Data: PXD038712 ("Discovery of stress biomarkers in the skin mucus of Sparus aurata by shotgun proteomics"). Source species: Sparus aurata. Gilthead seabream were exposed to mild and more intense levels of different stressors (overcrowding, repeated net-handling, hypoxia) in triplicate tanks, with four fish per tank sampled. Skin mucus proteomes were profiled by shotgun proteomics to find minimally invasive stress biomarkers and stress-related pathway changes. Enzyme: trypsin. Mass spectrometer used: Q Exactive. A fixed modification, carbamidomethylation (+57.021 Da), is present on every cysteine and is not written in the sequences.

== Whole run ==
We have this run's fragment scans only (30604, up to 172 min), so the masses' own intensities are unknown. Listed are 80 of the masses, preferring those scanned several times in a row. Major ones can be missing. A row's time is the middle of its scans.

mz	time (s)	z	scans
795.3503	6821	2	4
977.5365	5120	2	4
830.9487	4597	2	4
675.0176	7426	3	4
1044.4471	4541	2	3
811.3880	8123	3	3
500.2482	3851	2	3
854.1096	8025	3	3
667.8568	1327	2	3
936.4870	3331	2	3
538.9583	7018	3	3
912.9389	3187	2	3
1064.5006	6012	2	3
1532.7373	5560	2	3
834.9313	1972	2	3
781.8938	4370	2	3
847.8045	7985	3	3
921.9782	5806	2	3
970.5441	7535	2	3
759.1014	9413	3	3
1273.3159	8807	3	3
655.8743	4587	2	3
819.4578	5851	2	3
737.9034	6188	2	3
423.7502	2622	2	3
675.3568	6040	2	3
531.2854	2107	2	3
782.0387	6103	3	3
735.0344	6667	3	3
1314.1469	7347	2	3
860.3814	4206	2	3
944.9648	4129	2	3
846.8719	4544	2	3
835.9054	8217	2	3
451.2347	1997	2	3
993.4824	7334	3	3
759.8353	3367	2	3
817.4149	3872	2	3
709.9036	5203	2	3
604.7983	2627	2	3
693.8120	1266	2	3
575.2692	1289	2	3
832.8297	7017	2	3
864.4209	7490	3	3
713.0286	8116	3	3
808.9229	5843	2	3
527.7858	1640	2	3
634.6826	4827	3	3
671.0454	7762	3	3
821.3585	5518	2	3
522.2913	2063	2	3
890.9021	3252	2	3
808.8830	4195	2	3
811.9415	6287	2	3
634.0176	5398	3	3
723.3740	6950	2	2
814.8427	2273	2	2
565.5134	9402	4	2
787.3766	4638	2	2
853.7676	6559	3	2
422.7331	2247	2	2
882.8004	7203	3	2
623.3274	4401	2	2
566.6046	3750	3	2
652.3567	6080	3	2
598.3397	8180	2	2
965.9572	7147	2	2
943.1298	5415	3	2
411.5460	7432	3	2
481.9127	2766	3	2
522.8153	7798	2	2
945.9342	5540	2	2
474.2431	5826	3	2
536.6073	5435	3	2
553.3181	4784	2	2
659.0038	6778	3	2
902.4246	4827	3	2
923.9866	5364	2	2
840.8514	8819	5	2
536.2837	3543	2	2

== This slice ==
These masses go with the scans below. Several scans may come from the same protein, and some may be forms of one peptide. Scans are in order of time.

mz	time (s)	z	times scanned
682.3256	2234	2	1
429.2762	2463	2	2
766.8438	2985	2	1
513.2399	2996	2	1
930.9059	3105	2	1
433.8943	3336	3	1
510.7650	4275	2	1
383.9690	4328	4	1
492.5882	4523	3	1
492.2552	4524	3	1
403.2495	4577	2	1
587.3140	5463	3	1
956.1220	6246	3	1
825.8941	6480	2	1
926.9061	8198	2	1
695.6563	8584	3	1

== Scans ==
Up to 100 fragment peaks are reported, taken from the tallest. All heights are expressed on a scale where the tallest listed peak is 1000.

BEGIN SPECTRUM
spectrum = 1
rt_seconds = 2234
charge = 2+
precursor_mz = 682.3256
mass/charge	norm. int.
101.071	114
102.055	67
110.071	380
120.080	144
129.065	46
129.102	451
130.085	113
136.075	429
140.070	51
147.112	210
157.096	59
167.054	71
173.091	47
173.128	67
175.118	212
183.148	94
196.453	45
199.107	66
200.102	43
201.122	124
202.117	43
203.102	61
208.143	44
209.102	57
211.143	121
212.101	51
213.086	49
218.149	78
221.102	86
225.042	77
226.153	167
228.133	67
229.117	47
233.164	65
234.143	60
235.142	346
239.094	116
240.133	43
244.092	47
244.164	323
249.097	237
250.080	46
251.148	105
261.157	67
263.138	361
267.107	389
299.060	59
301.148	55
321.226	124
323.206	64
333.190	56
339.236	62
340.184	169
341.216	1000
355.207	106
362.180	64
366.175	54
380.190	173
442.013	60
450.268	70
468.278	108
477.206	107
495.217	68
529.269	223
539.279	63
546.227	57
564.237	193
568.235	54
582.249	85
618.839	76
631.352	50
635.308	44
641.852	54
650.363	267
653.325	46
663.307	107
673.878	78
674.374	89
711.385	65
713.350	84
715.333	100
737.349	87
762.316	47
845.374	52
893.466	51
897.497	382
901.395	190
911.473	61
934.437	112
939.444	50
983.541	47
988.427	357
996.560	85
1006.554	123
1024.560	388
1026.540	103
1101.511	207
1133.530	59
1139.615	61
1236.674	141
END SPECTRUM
Suggested sequence: VYLSGEGEPAGER (confidence 0.99)
From: Uncharacterized LOC115578787 (LOC115578787, A0A671VS94)
Labelled peaks:
ion	m/z
immonium E	102.055
immonium Y	136.075
y1	175.118
a2	235.142
b2	263.138
y5	529.269
y7	715.333
y9	901.395
y10	988.427
y11	1101.511
Probable co-eluting peptide: KPLEPTASSLPPK, 2+, precursor 682.89. Ions: y1 147.112, b2 226.153, y2 244.164, b3 339.236, y3 341.216, b4 468.278, y9 897.497, b9 911.473, b10 1024.560, y10 1026.540, y12 1236.674

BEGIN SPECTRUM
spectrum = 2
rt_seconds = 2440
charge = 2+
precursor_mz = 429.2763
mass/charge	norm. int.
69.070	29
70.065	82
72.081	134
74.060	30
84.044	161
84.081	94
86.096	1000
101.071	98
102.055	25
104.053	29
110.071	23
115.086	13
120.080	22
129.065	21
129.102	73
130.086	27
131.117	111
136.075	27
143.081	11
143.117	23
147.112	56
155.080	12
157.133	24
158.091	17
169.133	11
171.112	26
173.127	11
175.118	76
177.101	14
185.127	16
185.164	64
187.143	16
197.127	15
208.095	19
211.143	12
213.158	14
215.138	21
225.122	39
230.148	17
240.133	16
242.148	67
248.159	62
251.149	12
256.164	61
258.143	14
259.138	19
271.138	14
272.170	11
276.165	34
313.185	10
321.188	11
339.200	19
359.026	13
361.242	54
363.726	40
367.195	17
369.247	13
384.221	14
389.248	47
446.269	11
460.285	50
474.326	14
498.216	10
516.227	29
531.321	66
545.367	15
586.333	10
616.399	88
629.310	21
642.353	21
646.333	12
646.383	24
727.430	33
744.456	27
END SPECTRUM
Suggested sequence: IQAAILTK (confidence 0.99)
From: Keratin, type I cytoskeletal 13-like (LOC115576003, A0A671WE89) (or a close relative)
Labelled peaks:
ion	m/z
immonium T	74.060
immonium Q-NH3	84.044
immonium K-NH3	84.081
immonium L/I	86.096
immonium Q	101.071
internal AA-CO	115.086
y1-H2O	129.102
y1-NH3	130.086
internal AA	143.081
y1	147.112
internal AI-CO	157.133
internal AI	185.127
internal LT-CO	187.143
internal LT-H2O	197.127
internal LT	215.138
b2-NH3	225.122
y2-H2O	230.148
b2	242.148
y2	248.159
internal AAI	256.164
internal QAA	271.138
b3	313.185
y3	361.242
y7-H2O 2+	363.726
b4-NH3	367.195
internal AAIL	369.247
b4	384.221
y4	474.326
y5	545.367
y6	616.399
y7-NH3	727.430
y7	744.456

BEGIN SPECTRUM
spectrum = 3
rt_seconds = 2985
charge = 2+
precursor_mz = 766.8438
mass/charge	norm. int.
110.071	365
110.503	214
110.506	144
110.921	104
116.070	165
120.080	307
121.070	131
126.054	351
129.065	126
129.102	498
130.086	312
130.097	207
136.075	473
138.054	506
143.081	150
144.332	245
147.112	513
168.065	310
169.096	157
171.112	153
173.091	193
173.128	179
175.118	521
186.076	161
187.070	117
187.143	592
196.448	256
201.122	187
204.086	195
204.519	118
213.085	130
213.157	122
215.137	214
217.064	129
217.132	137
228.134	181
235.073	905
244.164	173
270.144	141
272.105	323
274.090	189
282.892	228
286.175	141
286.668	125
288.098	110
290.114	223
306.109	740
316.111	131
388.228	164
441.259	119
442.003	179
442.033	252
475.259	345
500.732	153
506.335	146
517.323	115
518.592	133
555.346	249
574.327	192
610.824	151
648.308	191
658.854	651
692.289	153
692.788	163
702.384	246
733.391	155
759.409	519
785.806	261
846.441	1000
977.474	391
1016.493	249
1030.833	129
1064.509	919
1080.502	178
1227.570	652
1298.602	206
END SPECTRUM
Suggested sequence: M(ox)SAYSMSGGAVSGGVR (confidence 0.99)
From: Keratin, type I cytoskeletal 13-like (LOC115576003, A0A671WE89) (or a close relative)
Labelled peaks:
ion	m/z
immonium Y	136.075
y1	175.118
b2-H2O	217.064
internal GAV	228.134
b2	235.073
b3-H2O	288.098
b3	306.109
y4	388.228
y5	475.259
y6	574.327
y8	702.384
y9	759.409
y10	846.441
y11	977.474
y12	1064.509
y13	1227.570
y14	1298.602

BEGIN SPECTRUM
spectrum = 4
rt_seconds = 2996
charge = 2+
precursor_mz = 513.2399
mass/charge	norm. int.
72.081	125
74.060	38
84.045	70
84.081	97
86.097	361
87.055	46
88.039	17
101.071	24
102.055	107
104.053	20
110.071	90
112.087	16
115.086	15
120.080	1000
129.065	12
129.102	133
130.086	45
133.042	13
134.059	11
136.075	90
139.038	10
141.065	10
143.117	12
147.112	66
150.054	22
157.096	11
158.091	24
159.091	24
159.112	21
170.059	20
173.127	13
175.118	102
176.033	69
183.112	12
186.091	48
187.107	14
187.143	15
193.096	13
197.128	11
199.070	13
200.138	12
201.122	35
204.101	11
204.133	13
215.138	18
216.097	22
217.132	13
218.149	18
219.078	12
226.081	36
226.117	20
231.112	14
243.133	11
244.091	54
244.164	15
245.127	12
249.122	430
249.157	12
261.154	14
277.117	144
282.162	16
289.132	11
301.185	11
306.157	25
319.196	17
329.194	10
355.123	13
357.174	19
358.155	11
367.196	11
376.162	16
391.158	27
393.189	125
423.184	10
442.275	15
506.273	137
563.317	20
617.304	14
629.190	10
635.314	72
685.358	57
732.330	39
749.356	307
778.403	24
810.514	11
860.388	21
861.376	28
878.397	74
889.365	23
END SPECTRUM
Suggested sequence: FENELSMR (confidence 0.99)
From: Keratin, type I cytoskeletal 13-like (LOC115576003, A0A671WE89) (or a close relative)
Labelled peaks:
ion	m/z
immonium E-H2O	84.045
immonium L/I	86.097
immonium N	87.055
immonium E	102.055
immonium M	104.053
immonium R-NH3	112.087
immonium F	120.080
y1-NH3	158.091
internal LS-CO	173.127
y1	175.118
internal LS-H2O	183.112
internal LS	201.122
internal EL-CO	215.138
internal EN-CO	216.097
internal SM	219.078
internal EN-H2O	226.081
internal EL	243.133
internal EN	244.091
y4-NH3 2+	245.127
a2	249.122
b2	277.117
y2-NH3	289.132
y2	306.157
internal NEL	357.174
y3-NH3	376.162
b3	391.158
y3	393.189
y4	506.273
y5-H2O	617.304
y5	635.314
y6-NH3	732.330
y6	749.356
y7-H2O	860.388
y7-NH3	861.376
y7	878.397

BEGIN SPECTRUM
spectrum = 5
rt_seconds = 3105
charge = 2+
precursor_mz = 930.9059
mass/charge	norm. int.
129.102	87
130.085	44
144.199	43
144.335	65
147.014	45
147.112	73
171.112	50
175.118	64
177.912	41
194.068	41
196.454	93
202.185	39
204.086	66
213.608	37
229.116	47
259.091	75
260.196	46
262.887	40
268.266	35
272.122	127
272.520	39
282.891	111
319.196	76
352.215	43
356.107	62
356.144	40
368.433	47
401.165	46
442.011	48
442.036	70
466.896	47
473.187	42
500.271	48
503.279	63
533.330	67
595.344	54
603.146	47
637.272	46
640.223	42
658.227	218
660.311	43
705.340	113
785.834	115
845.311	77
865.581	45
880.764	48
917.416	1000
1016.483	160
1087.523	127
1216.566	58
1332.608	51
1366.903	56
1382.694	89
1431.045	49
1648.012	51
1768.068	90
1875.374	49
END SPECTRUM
Suggested sequence: GDVEEDEAVPDSDQDIK (confidence 0.99)
From: Transportin 2 (LOC115575248, A0A671WT14)
Labelled peaks:
ion	m/z
y1-H2O	129.102
y1-NH3	130.085
y1	147.112
internal AV	171.112
internal VE	229.116
internal EE	259.091
y2	260.196
b3	272.122
b4	401.165
internal DVEE	473.187
y4	503.279
internal PDSDQD	658.227
y6	705.340
b8	845.311
y8	917.416
y9	1016.483
y10	1087.523
y11	1216.566

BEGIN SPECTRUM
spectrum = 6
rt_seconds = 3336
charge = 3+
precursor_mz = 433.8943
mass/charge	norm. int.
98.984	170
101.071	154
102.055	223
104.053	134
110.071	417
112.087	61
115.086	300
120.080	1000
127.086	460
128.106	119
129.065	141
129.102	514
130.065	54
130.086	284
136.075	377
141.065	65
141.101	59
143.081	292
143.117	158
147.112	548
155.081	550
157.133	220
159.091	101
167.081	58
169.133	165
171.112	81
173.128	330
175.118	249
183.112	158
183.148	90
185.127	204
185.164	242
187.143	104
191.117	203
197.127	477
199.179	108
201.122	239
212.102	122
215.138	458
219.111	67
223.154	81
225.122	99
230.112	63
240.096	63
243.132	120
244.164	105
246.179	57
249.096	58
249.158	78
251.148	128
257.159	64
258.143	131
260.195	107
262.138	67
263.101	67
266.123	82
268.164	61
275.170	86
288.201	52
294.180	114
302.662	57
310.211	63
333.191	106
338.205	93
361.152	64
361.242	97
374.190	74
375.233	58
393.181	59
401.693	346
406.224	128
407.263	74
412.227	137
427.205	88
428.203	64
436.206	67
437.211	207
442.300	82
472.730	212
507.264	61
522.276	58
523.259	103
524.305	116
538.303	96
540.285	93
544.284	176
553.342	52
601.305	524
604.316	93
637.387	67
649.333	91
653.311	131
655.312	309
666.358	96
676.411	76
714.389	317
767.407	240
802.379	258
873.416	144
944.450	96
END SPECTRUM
Suggested sequence: ELIAAFDQHQK (confidence 0.99)
From: Citramalyl-CoA lyase, mitochondrial (CLYBL, A0A671U6K9)
Labelled peaks:
ion	m/z
immonium Q	101.071
a1	102.055
immonium H	110.071
immonium F	120.080
y1-H2O	129.102
y1-NH3	130.086
y1	147.112
a2	215.138
b2-H2O	225.122
b2	243.132
y2-H2O	257.159
y2-NH3	258.143
y2	275.170
b3-H2O	338.205
y6-NH3 2+	393.181
y6 2+	401.693
y3	412.227
y7-H2O 2+	428.203
y7 2+	437.211
y8 2+	472.730
y4-H2O	522.276
y4-NH3	523.259
y4	540.285
y5	655.312
y6	802.379
y7	873.416
y8	944.450

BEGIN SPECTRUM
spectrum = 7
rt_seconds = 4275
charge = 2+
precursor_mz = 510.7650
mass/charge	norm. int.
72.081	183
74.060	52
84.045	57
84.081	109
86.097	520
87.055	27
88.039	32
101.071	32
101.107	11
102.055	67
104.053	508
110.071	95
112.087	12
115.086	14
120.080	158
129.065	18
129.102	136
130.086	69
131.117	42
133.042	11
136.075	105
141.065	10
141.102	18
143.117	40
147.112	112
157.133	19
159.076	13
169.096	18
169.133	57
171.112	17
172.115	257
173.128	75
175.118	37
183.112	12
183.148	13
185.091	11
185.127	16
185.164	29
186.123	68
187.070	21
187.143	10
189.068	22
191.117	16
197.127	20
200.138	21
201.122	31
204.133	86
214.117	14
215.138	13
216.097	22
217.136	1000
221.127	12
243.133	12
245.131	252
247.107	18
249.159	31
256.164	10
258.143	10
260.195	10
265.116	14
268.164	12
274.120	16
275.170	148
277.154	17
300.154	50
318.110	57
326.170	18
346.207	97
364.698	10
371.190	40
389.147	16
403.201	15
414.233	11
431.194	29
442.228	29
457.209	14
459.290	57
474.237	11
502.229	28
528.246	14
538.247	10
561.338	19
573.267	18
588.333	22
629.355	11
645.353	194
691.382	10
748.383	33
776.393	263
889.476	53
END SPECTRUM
Suggested sequence: MLMGELAAGK (confidence 0.99)
From: Keratin, type I cytoskeletal 13-like (LOC115576003, A0A671WE89) (or a close relative)
Labelled peaks:
ion	m/z
immonium E-H2O	84.045
immonium K-NH3	84.081
immonium L/I	86.097
internal AG-CO	101.071
immonium K	101.107
immonium E	102.055
immonium M	104.053
internal AG	129.065
y1-H2O	129.102
y1-NH3	130.086
y1	147.112
internal LA-CO	157.133
internal GE-CO	159.076
internal LA	185.127
y2-H2O	186.123
internal GE	187.070
internal MG	189.068
y2	204.133
internal EL-CO	215.138
a2	217.136
internal EL	243.133
b2	245.131
internal LAA	256.164
y3-NH3	258.143
y3	275.170
internal GEL	300.154
internal MGE	318.110
y4	346.207
internal GELA	371.190
internal LMGE	431.194
y5	459.290
y6	588.333
y7	645.353
y8	776.393
y9	889.476

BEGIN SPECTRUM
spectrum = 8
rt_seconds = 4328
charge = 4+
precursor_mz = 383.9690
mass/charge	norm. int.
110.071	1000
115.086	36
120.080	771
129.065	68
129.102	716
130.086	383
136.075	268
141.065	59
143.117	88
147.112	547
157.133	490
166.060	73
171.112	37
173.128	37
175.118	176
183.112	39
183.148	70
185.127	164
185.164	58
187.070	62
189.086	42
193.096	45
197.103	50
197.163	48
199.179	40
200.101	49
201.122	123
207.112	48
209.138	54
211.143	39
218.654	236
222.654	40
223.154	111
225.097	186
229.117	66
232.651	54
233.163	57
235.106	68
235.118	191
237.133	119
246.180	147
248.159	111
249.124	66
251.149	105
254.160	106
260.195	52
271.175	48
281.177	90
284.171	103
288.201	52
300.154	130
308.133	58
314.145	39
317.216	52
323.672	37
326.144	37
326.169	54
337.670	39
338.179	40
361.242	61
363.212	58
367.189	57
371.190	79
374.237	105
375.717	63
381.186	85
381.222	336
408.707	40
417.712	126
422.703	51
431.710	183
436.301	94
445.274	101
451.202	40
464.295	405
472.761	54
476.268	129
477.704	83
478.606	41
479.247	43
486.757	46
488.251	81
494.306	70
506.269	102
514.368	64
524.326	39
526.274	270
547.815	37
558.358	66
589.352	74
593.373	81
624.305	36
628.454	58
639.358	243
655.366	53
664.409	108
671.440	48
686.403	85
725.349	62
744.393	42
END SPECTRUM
Suggested sequence: TSHLSQAHLLAGAVK (confidence 0.99)
From: Proteasome activator subunit 3 interacting protein 1 (PSME3IP1, A0A671VHM9)
Labelled peaks:
ion	m/z
immonium H	110.071
y1-H2O	129.102
y1-NH3	130.086
y1	147.112
b2	189.086
internal AGA	200.101
y2	246.180
b3-H2O	308.133
y3	317.216
b3	326.144
internal SHL	338.179
y4	374.237
b8-H2O 2+	422.703
b8 2+	431.710
y5	445.274
b9-H2O 2+	479.247
b9 2+	488.251
y11 2+	547.815
y6	558.358
y7	671.440
b7	725.349

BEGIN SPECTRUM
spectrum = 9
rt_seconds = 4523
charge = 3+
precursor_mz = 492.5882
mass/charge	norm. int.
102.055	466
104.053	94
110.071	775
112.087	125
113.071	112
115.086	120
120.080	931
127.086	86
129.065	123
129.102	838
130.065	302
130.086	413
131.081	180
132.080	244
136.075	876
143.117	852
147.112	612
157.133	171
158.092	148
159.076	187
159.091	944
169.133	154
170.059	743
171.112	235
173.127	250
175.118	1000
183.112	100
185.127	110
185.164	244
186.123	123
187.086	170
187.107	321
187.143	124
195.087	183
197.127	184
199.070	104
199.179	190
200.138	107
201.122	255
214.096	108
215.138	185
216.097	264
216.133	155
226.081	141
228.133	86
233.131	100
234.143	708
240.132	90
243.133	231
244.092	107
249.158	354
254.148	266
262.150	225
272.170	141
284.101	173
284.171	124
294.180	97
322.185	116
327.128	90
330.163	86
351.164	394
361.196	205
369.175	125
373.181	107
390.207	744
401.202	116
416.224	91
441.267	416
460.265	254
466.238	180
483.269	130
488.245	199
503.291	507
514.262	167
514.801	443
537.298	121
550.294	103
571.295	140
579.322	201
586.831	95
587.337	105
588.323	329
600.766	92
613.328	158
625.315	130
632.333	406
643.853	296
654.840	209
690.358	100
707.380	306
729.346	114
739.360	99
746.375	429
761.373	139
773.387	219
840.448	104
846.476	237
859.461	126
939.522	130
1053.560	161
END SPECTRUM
Suggested sequence: ASLESQLNEIQSR as its M+1 isotope (confidence 0.99)
From: Keratin, type I cytoskeletal 13-like (LOC115576003, A0A671WE89) (or a close relative)
Labelled peaks:
ion	m/z
immonium E	102.055
immonium R-NH3	112.087
a2	131.081
y1-NH3	158.092
b2	159.076
y1	175.118
b3-H2O	254.148
y2	262.150
y3-NH3	373.181
y3	390.207
b4	401.202
y4	503.291
y5	632.333
y6-NH3	729.346
y6	746.375
y7	859.461

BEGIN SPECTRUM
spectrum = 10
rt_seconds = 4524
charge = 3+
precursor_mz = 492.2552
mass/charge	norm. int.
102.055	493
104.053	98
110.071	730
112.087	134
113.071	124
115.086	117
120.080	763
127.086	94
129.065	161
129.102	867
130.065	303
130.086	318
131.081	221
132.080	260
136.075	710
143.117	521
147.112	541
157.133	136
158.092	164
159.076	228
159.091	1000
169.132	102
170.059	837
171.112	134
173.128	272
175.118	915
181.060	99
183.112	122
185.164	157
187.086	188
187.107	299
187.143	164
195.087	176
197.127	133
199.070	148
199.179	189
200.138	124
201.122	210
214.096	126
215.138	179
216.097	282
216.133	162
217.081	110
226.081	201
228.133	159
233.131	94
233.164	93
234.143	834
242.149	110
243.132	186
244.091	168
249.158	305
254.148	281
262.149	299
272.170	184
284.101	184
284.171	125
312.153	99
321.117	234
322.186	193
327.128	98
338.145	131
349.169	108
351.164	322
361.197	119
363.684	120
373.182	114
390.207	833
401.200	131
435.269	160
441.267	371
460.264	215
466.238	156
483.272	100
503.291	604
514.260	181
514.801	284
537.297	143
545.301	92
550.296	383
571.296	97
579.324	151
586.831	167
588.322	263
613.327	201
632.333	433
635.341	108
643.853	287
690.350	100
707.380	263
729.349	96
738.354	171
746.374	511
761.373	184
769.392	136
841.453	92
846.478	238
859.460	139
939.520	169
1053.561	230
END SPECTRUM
Suggested sequence: ASLESQLNEIQSR (confidence 0.99)
From: Keratin, type I cytoskeletal 13-like (LOC115576003, A0A671WE89) (or a close relative)
Labelled peaks:
ion	m/z
immonium E	102.055
immonium R-NH3	112.087
a2	131.081
y1-NH3	158.092
b2	159.076
y1	175.118
b3-H2O	254.148
y2	262.149
y3-NH3	373.182
y3	390.207
b4	401.200
y4	503.291
y5	632.333
y6-NH3	729.349
y6	746.374
y7-H2O	841.453
y7	859.460

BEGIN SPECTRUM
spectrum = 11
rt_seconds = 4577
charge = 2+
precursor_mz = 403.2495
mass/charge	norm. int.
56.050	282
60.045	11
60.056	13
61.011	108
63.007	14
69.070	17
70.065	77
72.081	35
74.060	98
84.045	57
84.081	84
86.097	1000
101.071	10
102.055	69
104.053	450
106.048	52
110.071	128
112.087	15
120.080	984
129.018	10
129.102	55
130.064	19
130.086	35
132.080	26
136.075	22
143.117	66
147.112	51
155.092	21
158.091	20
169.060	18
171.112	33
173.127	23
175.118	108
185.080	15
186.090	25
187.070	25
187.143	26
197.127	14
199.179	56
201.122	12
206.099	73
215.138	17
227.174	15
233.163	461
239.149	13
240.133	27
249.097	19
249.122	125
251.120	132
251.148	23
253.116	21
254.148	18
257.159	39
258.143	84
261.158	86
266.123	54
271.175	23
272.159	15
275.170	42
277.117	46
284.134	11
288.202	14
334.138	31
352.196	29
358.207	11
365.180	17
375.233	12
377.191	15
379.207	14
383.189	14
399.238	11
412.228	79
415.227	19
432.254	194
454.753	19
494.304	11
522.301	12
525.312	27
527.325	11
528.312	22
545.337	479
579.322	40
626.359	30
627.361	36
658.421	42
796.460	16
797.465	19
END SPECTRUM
Suggested sequence: FIIGSIR (confidence 0.95)
From: Uncharacterized LOC115578787 (LOC115578787, A0A671VS94)
Labelled peaks:
ion	m/z
immonium S	60.045
immonium L/I	86.097
immonium R-NH3	112.087
immonium F	120.080
internal IG-CO	143.117
y1-NH3	158.091
internal IG	171.112
internal SI-CO	173.127
y1	175.118
internal II-CO	199.179
internal SI	201.122
internal II	227.174
a2	233.163
internal IGS-H2O	240.133
internal IGS	258.143
b2	261.158
y2-NH3	271.175
y2	288.202
y3-NH3	358.207
y3	375.233
y4-NH3	415.227
y4	432.254
y5-H2O	527.325
y5-NH3	528.312
y5	545.337
y6	658.421

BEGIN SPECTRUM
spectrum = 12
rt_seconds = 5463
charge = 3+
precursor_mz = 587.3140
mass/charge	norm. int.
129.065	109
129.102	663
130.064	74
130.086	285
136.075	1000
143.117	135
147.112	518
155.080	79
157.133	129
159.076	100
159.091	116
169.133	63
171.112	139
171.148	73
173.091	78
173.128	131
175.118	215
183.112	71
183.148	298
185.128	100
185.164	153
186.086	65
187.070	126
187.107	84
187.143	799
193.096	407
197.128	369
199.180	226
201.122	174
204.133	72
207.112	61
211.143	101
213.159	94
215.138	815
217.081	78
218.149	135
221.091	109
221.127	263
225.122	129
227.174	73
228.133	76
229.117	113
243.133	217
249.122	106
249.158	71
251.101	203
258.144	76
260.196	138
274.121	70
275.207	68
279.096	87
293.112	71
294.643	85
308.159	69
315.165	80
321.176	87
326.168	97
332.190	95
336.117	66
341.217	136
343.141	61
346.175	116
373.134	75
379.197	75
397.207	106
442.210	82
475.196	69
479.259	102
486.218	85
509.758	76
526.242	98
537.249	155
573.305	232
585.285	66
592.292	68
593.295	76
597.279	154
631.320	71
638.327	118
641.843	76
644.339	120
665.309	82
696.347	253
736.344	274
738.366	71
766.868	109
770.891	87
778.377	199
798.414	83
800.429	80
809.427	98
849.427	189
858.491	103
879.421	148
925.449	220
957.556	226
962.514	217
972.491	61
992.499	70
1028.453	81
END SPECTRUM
Suggested sequence: ICSVQPILLAQSESSK (confidence 0.90)
From: Uncharacterized LOC115578787 (LOC115578787, A0A671VS94)
Labelled peaks:
ion	m/z
y1-H2O	129.102
y1-NH3	130.086
y1	147.112
b2	274.121
y3	321.176
b3-H2O	343.141
b4-H2O	442.210
y5	537.249
y6	665.309
y7	736.344
b7	798.414
y8	849.427
y9	962.514

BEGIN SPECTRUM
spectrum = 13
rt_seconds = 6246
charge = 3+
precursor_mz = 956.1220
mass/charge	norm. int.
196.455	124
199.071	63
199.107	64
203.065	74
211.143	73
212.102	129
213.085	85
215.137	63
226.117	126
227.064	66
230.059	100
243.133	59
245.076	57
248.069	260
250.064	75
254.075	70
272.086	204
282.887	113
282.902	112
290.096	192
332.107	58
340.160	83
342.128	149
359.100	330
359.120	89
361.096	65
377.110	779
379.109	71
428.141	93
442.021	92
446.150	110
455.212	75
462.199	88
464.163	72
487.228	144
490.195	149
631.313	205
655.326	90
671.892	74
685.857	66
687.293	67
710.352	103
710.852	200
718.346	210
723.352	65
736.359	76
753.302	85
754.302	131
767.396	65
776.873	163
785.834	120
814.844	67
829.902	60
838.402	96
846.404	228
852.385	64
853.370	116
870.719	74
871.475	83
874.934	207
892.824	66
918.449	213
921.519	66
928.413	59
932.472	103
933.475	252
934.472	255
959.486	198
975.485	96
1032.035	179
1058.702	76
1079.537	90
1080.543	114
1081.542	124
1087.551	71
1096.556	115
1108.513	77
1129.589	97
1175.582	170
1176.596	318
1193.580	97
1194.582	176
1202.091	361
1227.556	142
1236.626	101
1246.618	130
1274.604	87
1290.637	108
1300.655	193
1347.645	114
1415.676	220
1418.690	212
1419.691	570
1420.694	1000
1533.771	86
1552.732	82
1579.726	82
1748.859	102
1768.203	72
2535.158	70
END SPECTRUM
Suggested sequence: SSDSSPDELLSPVHN(deam)GNGILQSPNTGSR (confidence 0.85); alternatively another sequence or form (confidence 0.15)
From: Uncharacterized LOC115578787 (LOC115578787, A0A671VS94)
Labelled peaks:
ion	m/z
b3-H2O	272.086
b3	290.096
internal PDE	342.128
b4-H2O	359.120
b5-H2O	446.150
internal PDEL	455.212
b5	464.163
y6	631.313
internal PDELLS	655.326
y7	718.346
y15 2+	776.873
y8	846.404
y17 2+	874.934
y18 2+	918.449
y9	959.486
y21-NH3 2+	1087.551
y11	1129.589
y23-NH3 2+	1193.580
y23 2+	1202.091
y13	1300.655
y14	1415.676
y15	1552.732
y17	1748.859

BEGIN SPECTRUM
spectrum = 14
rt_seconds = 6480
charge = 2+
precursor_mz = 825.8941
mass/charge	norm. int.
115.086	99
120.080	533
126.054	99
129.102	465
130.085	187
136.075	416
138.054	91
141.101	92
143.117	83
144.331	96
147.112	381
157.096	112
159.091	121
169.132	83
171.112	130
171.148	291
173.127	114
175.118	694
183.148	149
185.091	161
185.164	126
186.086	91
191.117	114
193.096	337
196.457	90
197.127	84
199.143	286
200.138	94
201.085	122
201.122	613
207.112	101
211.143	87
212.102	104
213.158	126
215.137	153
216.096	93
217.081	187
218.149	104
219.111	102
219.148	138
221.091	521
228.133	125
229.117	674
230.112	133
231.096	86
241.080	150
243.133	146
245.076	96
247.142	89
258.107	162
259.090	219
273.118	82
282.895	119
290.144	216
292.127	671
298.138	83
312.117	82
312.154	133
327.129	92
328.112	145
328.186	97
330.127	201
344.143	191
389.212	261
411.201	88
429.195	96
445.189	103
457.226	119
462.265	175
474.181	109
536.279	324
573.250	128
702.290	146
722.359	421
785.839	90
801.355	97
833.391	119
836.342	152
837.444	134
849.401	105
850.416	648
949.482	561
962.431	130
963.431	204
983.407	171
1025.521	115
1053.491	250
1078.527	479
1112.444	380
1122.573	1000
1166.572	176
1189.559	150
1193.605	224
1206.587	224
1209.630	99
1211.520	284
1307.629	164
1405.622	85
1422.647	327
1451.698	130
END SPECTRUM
Suggested sequence: VEDTQEVQWFVDR (confidence 0.99)
From: Citramalyl-CoA lyase, mitochondrial (CLYBL, A0A671U6K9)
Labelled peaks:
ion	m/z
immonium F	120.080
immonium W	159.091
y1	175.118
a2	201.122
b2	229.117
y2-NH3	273.118
y2	290.144
b3	344.143
y3	389.212
b4	445.189
internal EDTQ	474.181
y4	536.279
b5	573.250
b6	702.290
y5	722.359
b7	801.355
y6-NH3	833.391
y6	850.416
y7	949.482
y8	1078.527
y9-NH3	1189.559
y9	1206.587
y10	1307.629
y11-NH3	1405.622
y11	1422.647

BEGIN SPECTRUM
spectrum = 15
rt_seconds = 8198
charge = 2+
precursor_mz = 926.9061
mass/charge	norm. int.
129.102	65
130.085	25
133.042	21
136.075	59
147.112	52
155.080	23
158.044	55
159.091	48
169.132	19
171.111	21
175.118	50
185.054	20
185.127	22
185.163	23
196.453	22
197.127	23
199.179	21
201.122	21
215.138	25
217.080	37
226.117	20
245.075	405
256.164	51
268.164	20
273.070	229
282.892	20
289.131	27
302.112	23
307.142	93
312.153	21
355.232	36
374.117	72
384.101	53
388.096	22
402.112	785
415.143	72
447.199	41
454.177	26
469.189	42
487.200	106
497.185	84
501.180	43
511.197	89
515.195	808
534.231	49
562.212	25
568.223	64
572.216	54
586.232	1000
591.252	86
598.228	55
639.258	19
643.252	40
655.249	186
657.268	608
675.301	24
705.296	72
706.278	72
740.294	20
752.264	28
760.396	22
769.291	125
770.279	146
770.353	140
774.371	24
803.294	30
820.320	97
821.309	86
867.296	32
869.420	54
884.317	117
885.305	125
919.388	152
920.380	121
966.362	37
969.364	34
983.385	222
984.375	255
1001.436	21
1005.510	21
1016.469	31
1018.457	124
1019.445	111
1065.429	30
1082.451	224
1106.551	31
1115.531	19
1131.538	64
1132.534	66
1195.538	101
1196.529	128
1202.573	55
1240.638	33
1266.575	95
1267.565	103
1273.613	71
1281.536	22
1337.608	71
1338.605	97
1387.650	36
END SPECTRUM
Suggested sequence: no confident match

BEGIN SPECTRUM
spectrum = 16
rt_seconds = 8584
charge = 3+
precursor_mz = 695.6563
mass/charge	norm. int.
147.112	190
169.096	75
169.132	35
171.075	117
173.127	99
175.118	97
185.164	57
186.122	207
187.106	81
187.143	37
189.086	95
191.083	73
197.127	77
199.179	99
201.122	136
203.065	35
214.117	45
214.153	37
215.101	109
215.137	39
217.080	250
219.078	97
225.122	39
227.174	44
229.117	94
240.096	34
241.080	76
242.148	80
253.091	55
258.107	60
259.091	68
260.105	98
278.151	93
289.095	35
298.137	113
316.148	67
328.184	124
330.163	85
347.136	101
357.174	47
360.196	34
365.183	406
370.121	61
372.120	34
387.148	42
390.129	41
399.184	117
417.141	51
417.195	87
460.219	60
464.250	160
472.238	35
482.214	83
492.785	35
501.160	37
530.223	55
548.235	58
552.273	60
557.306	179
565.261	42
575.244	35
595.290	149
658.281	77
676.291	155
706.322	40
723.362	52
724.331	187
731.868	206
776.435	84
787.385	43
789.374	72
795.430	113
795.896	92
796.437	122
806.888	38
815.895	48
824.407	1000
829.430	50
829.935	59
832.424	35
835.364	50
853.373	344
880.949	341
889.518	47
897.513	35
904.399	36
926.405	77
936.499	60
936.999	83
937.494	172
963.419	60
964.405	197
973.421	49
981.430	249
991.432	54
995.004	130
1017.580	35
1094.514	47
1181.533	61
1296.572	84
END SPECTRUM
Suggested sequence: TDLSMQIDSLQEEMVSMK (confidence 0.99)
From: Keratin, type I cytoskeletal 13-like (LOC115576003, A0A671WE89) (or a close relative)
Labelled peaks:
ion	m/z
y1	147.112
a2	189.086
b2	217.080
y2	278.151
internal DLS-H2O	298.137
internal DLS	316.148
b3	330.163
internal SMQ	347.136
internal QID	357.174
y3	365.183
internal EEM-H2O	372.120
internal QEE	387.148
internal EEM	390.129
b4-H2O	399.184
b4	417.195
internal LSMQ	460.219
y4	464.250
y8-H2O 2+	482.214
b5-H2O	530.223
b5	548.235
y5	595.290
b6-H2O	658.281
b6	676.291
y6-H2O	706.322
y6	724.331
b7	789.374
y7-H2O	835.364
y7	853.373
b8	904.399
y8-H2O	963.419
y8-NH3	964.405
b9-H2O	973.421
y8	981.430
b9	991.432
y9	1094.514
y11	1296.572

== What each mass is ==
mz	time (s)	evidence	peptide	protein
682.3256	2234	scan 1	VYLSGEGEPAGER	Uncharacterized LOC115578787 (A0A671VS94)
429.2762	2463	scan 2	IQAAILTK	Keratin, type I cytoskeletal 13-like (A0A671WE89) (or a close relative)
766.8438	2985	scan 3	M(ox)SAYSMSGGAVSGGVR	Keratin, type I cytoskeletal 13-like (A0A671WE89) (or a close relative)
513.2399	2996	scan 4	FENELSMR	Keratin, type I cytoskeletal 13-like (A0A671WE89) (or a close relative)
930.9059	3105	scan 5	GDVEEDEAVPDSDQDIK	Transportin 2 (A0A671WT14)
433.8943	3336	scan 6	ELIAAFDQHQK	CLYBL
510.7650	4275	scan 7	MLMGELAAGK	Keratin, type I cytoskeletal 13-like (A0A671WE89) (or a close relative)
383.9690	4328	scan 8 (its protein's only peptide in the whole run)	TSHLSQAHLLAGAVK	PSME3IP1 (rests on one peptide)
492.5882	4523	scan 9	ASLESQLNEIQSR as its M+1 isotope	Keratin, type I cytoskeletal 13-like (A0A671WE89) (or a close relative)
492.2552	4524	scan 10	ASLESQLNEIQSR	Keratin, type I cytoskeletal 13-like (A0A671WE89) (or a close relative)
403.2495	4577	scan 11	FIIGSIR	Uncharacterized LOC115578787 (A0A671VS94)
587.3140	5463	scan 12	ICSVQPILLAQSESSK	Uncharacterized LOC115578787 (A0A671VS94)
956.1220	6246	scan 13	SSDSSPDELLSPVHN(deam)GNGILQSPNTGSR	Uncharacterized LOC115578787 (A0A671VS94)
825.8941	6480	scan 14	VEDTQEVQWFVDR	CLYBL
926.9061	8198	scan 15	unlabelled	-
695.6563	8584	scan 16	TDLSMQIDSLQEEMVSMK	Keratin, type I cytoskeletal 13-like (A0A671WE89) (or a close relative)

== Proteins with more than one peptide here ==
- Scans 1, 11, 12 and 13: 4 peptides of Uncharacterized LOC115578787 (LOC115578787, A0A671VS94). These scans cover residues 1286-1298, 1532-1559, 1873-1879 and 2163-2178 of its 2486 residues.
- Scans 2, 3, 4, 7, 9, 10 and 16: 6 peptides of Keratin, type I cytoskeletal 13-like (LOC115576003, A0A671WE89). These scans cover residues 24-39, 162-169, 190-197, 209-236 and 339-351 of its 409 residues.
- Scans 6 and 14: 2 peptides of Citramalyl-CoA lyase, mitochondrial (CLYBL, A0A671U6K9). These scans cover residues 204-216 and 362-372 of its 406 residues.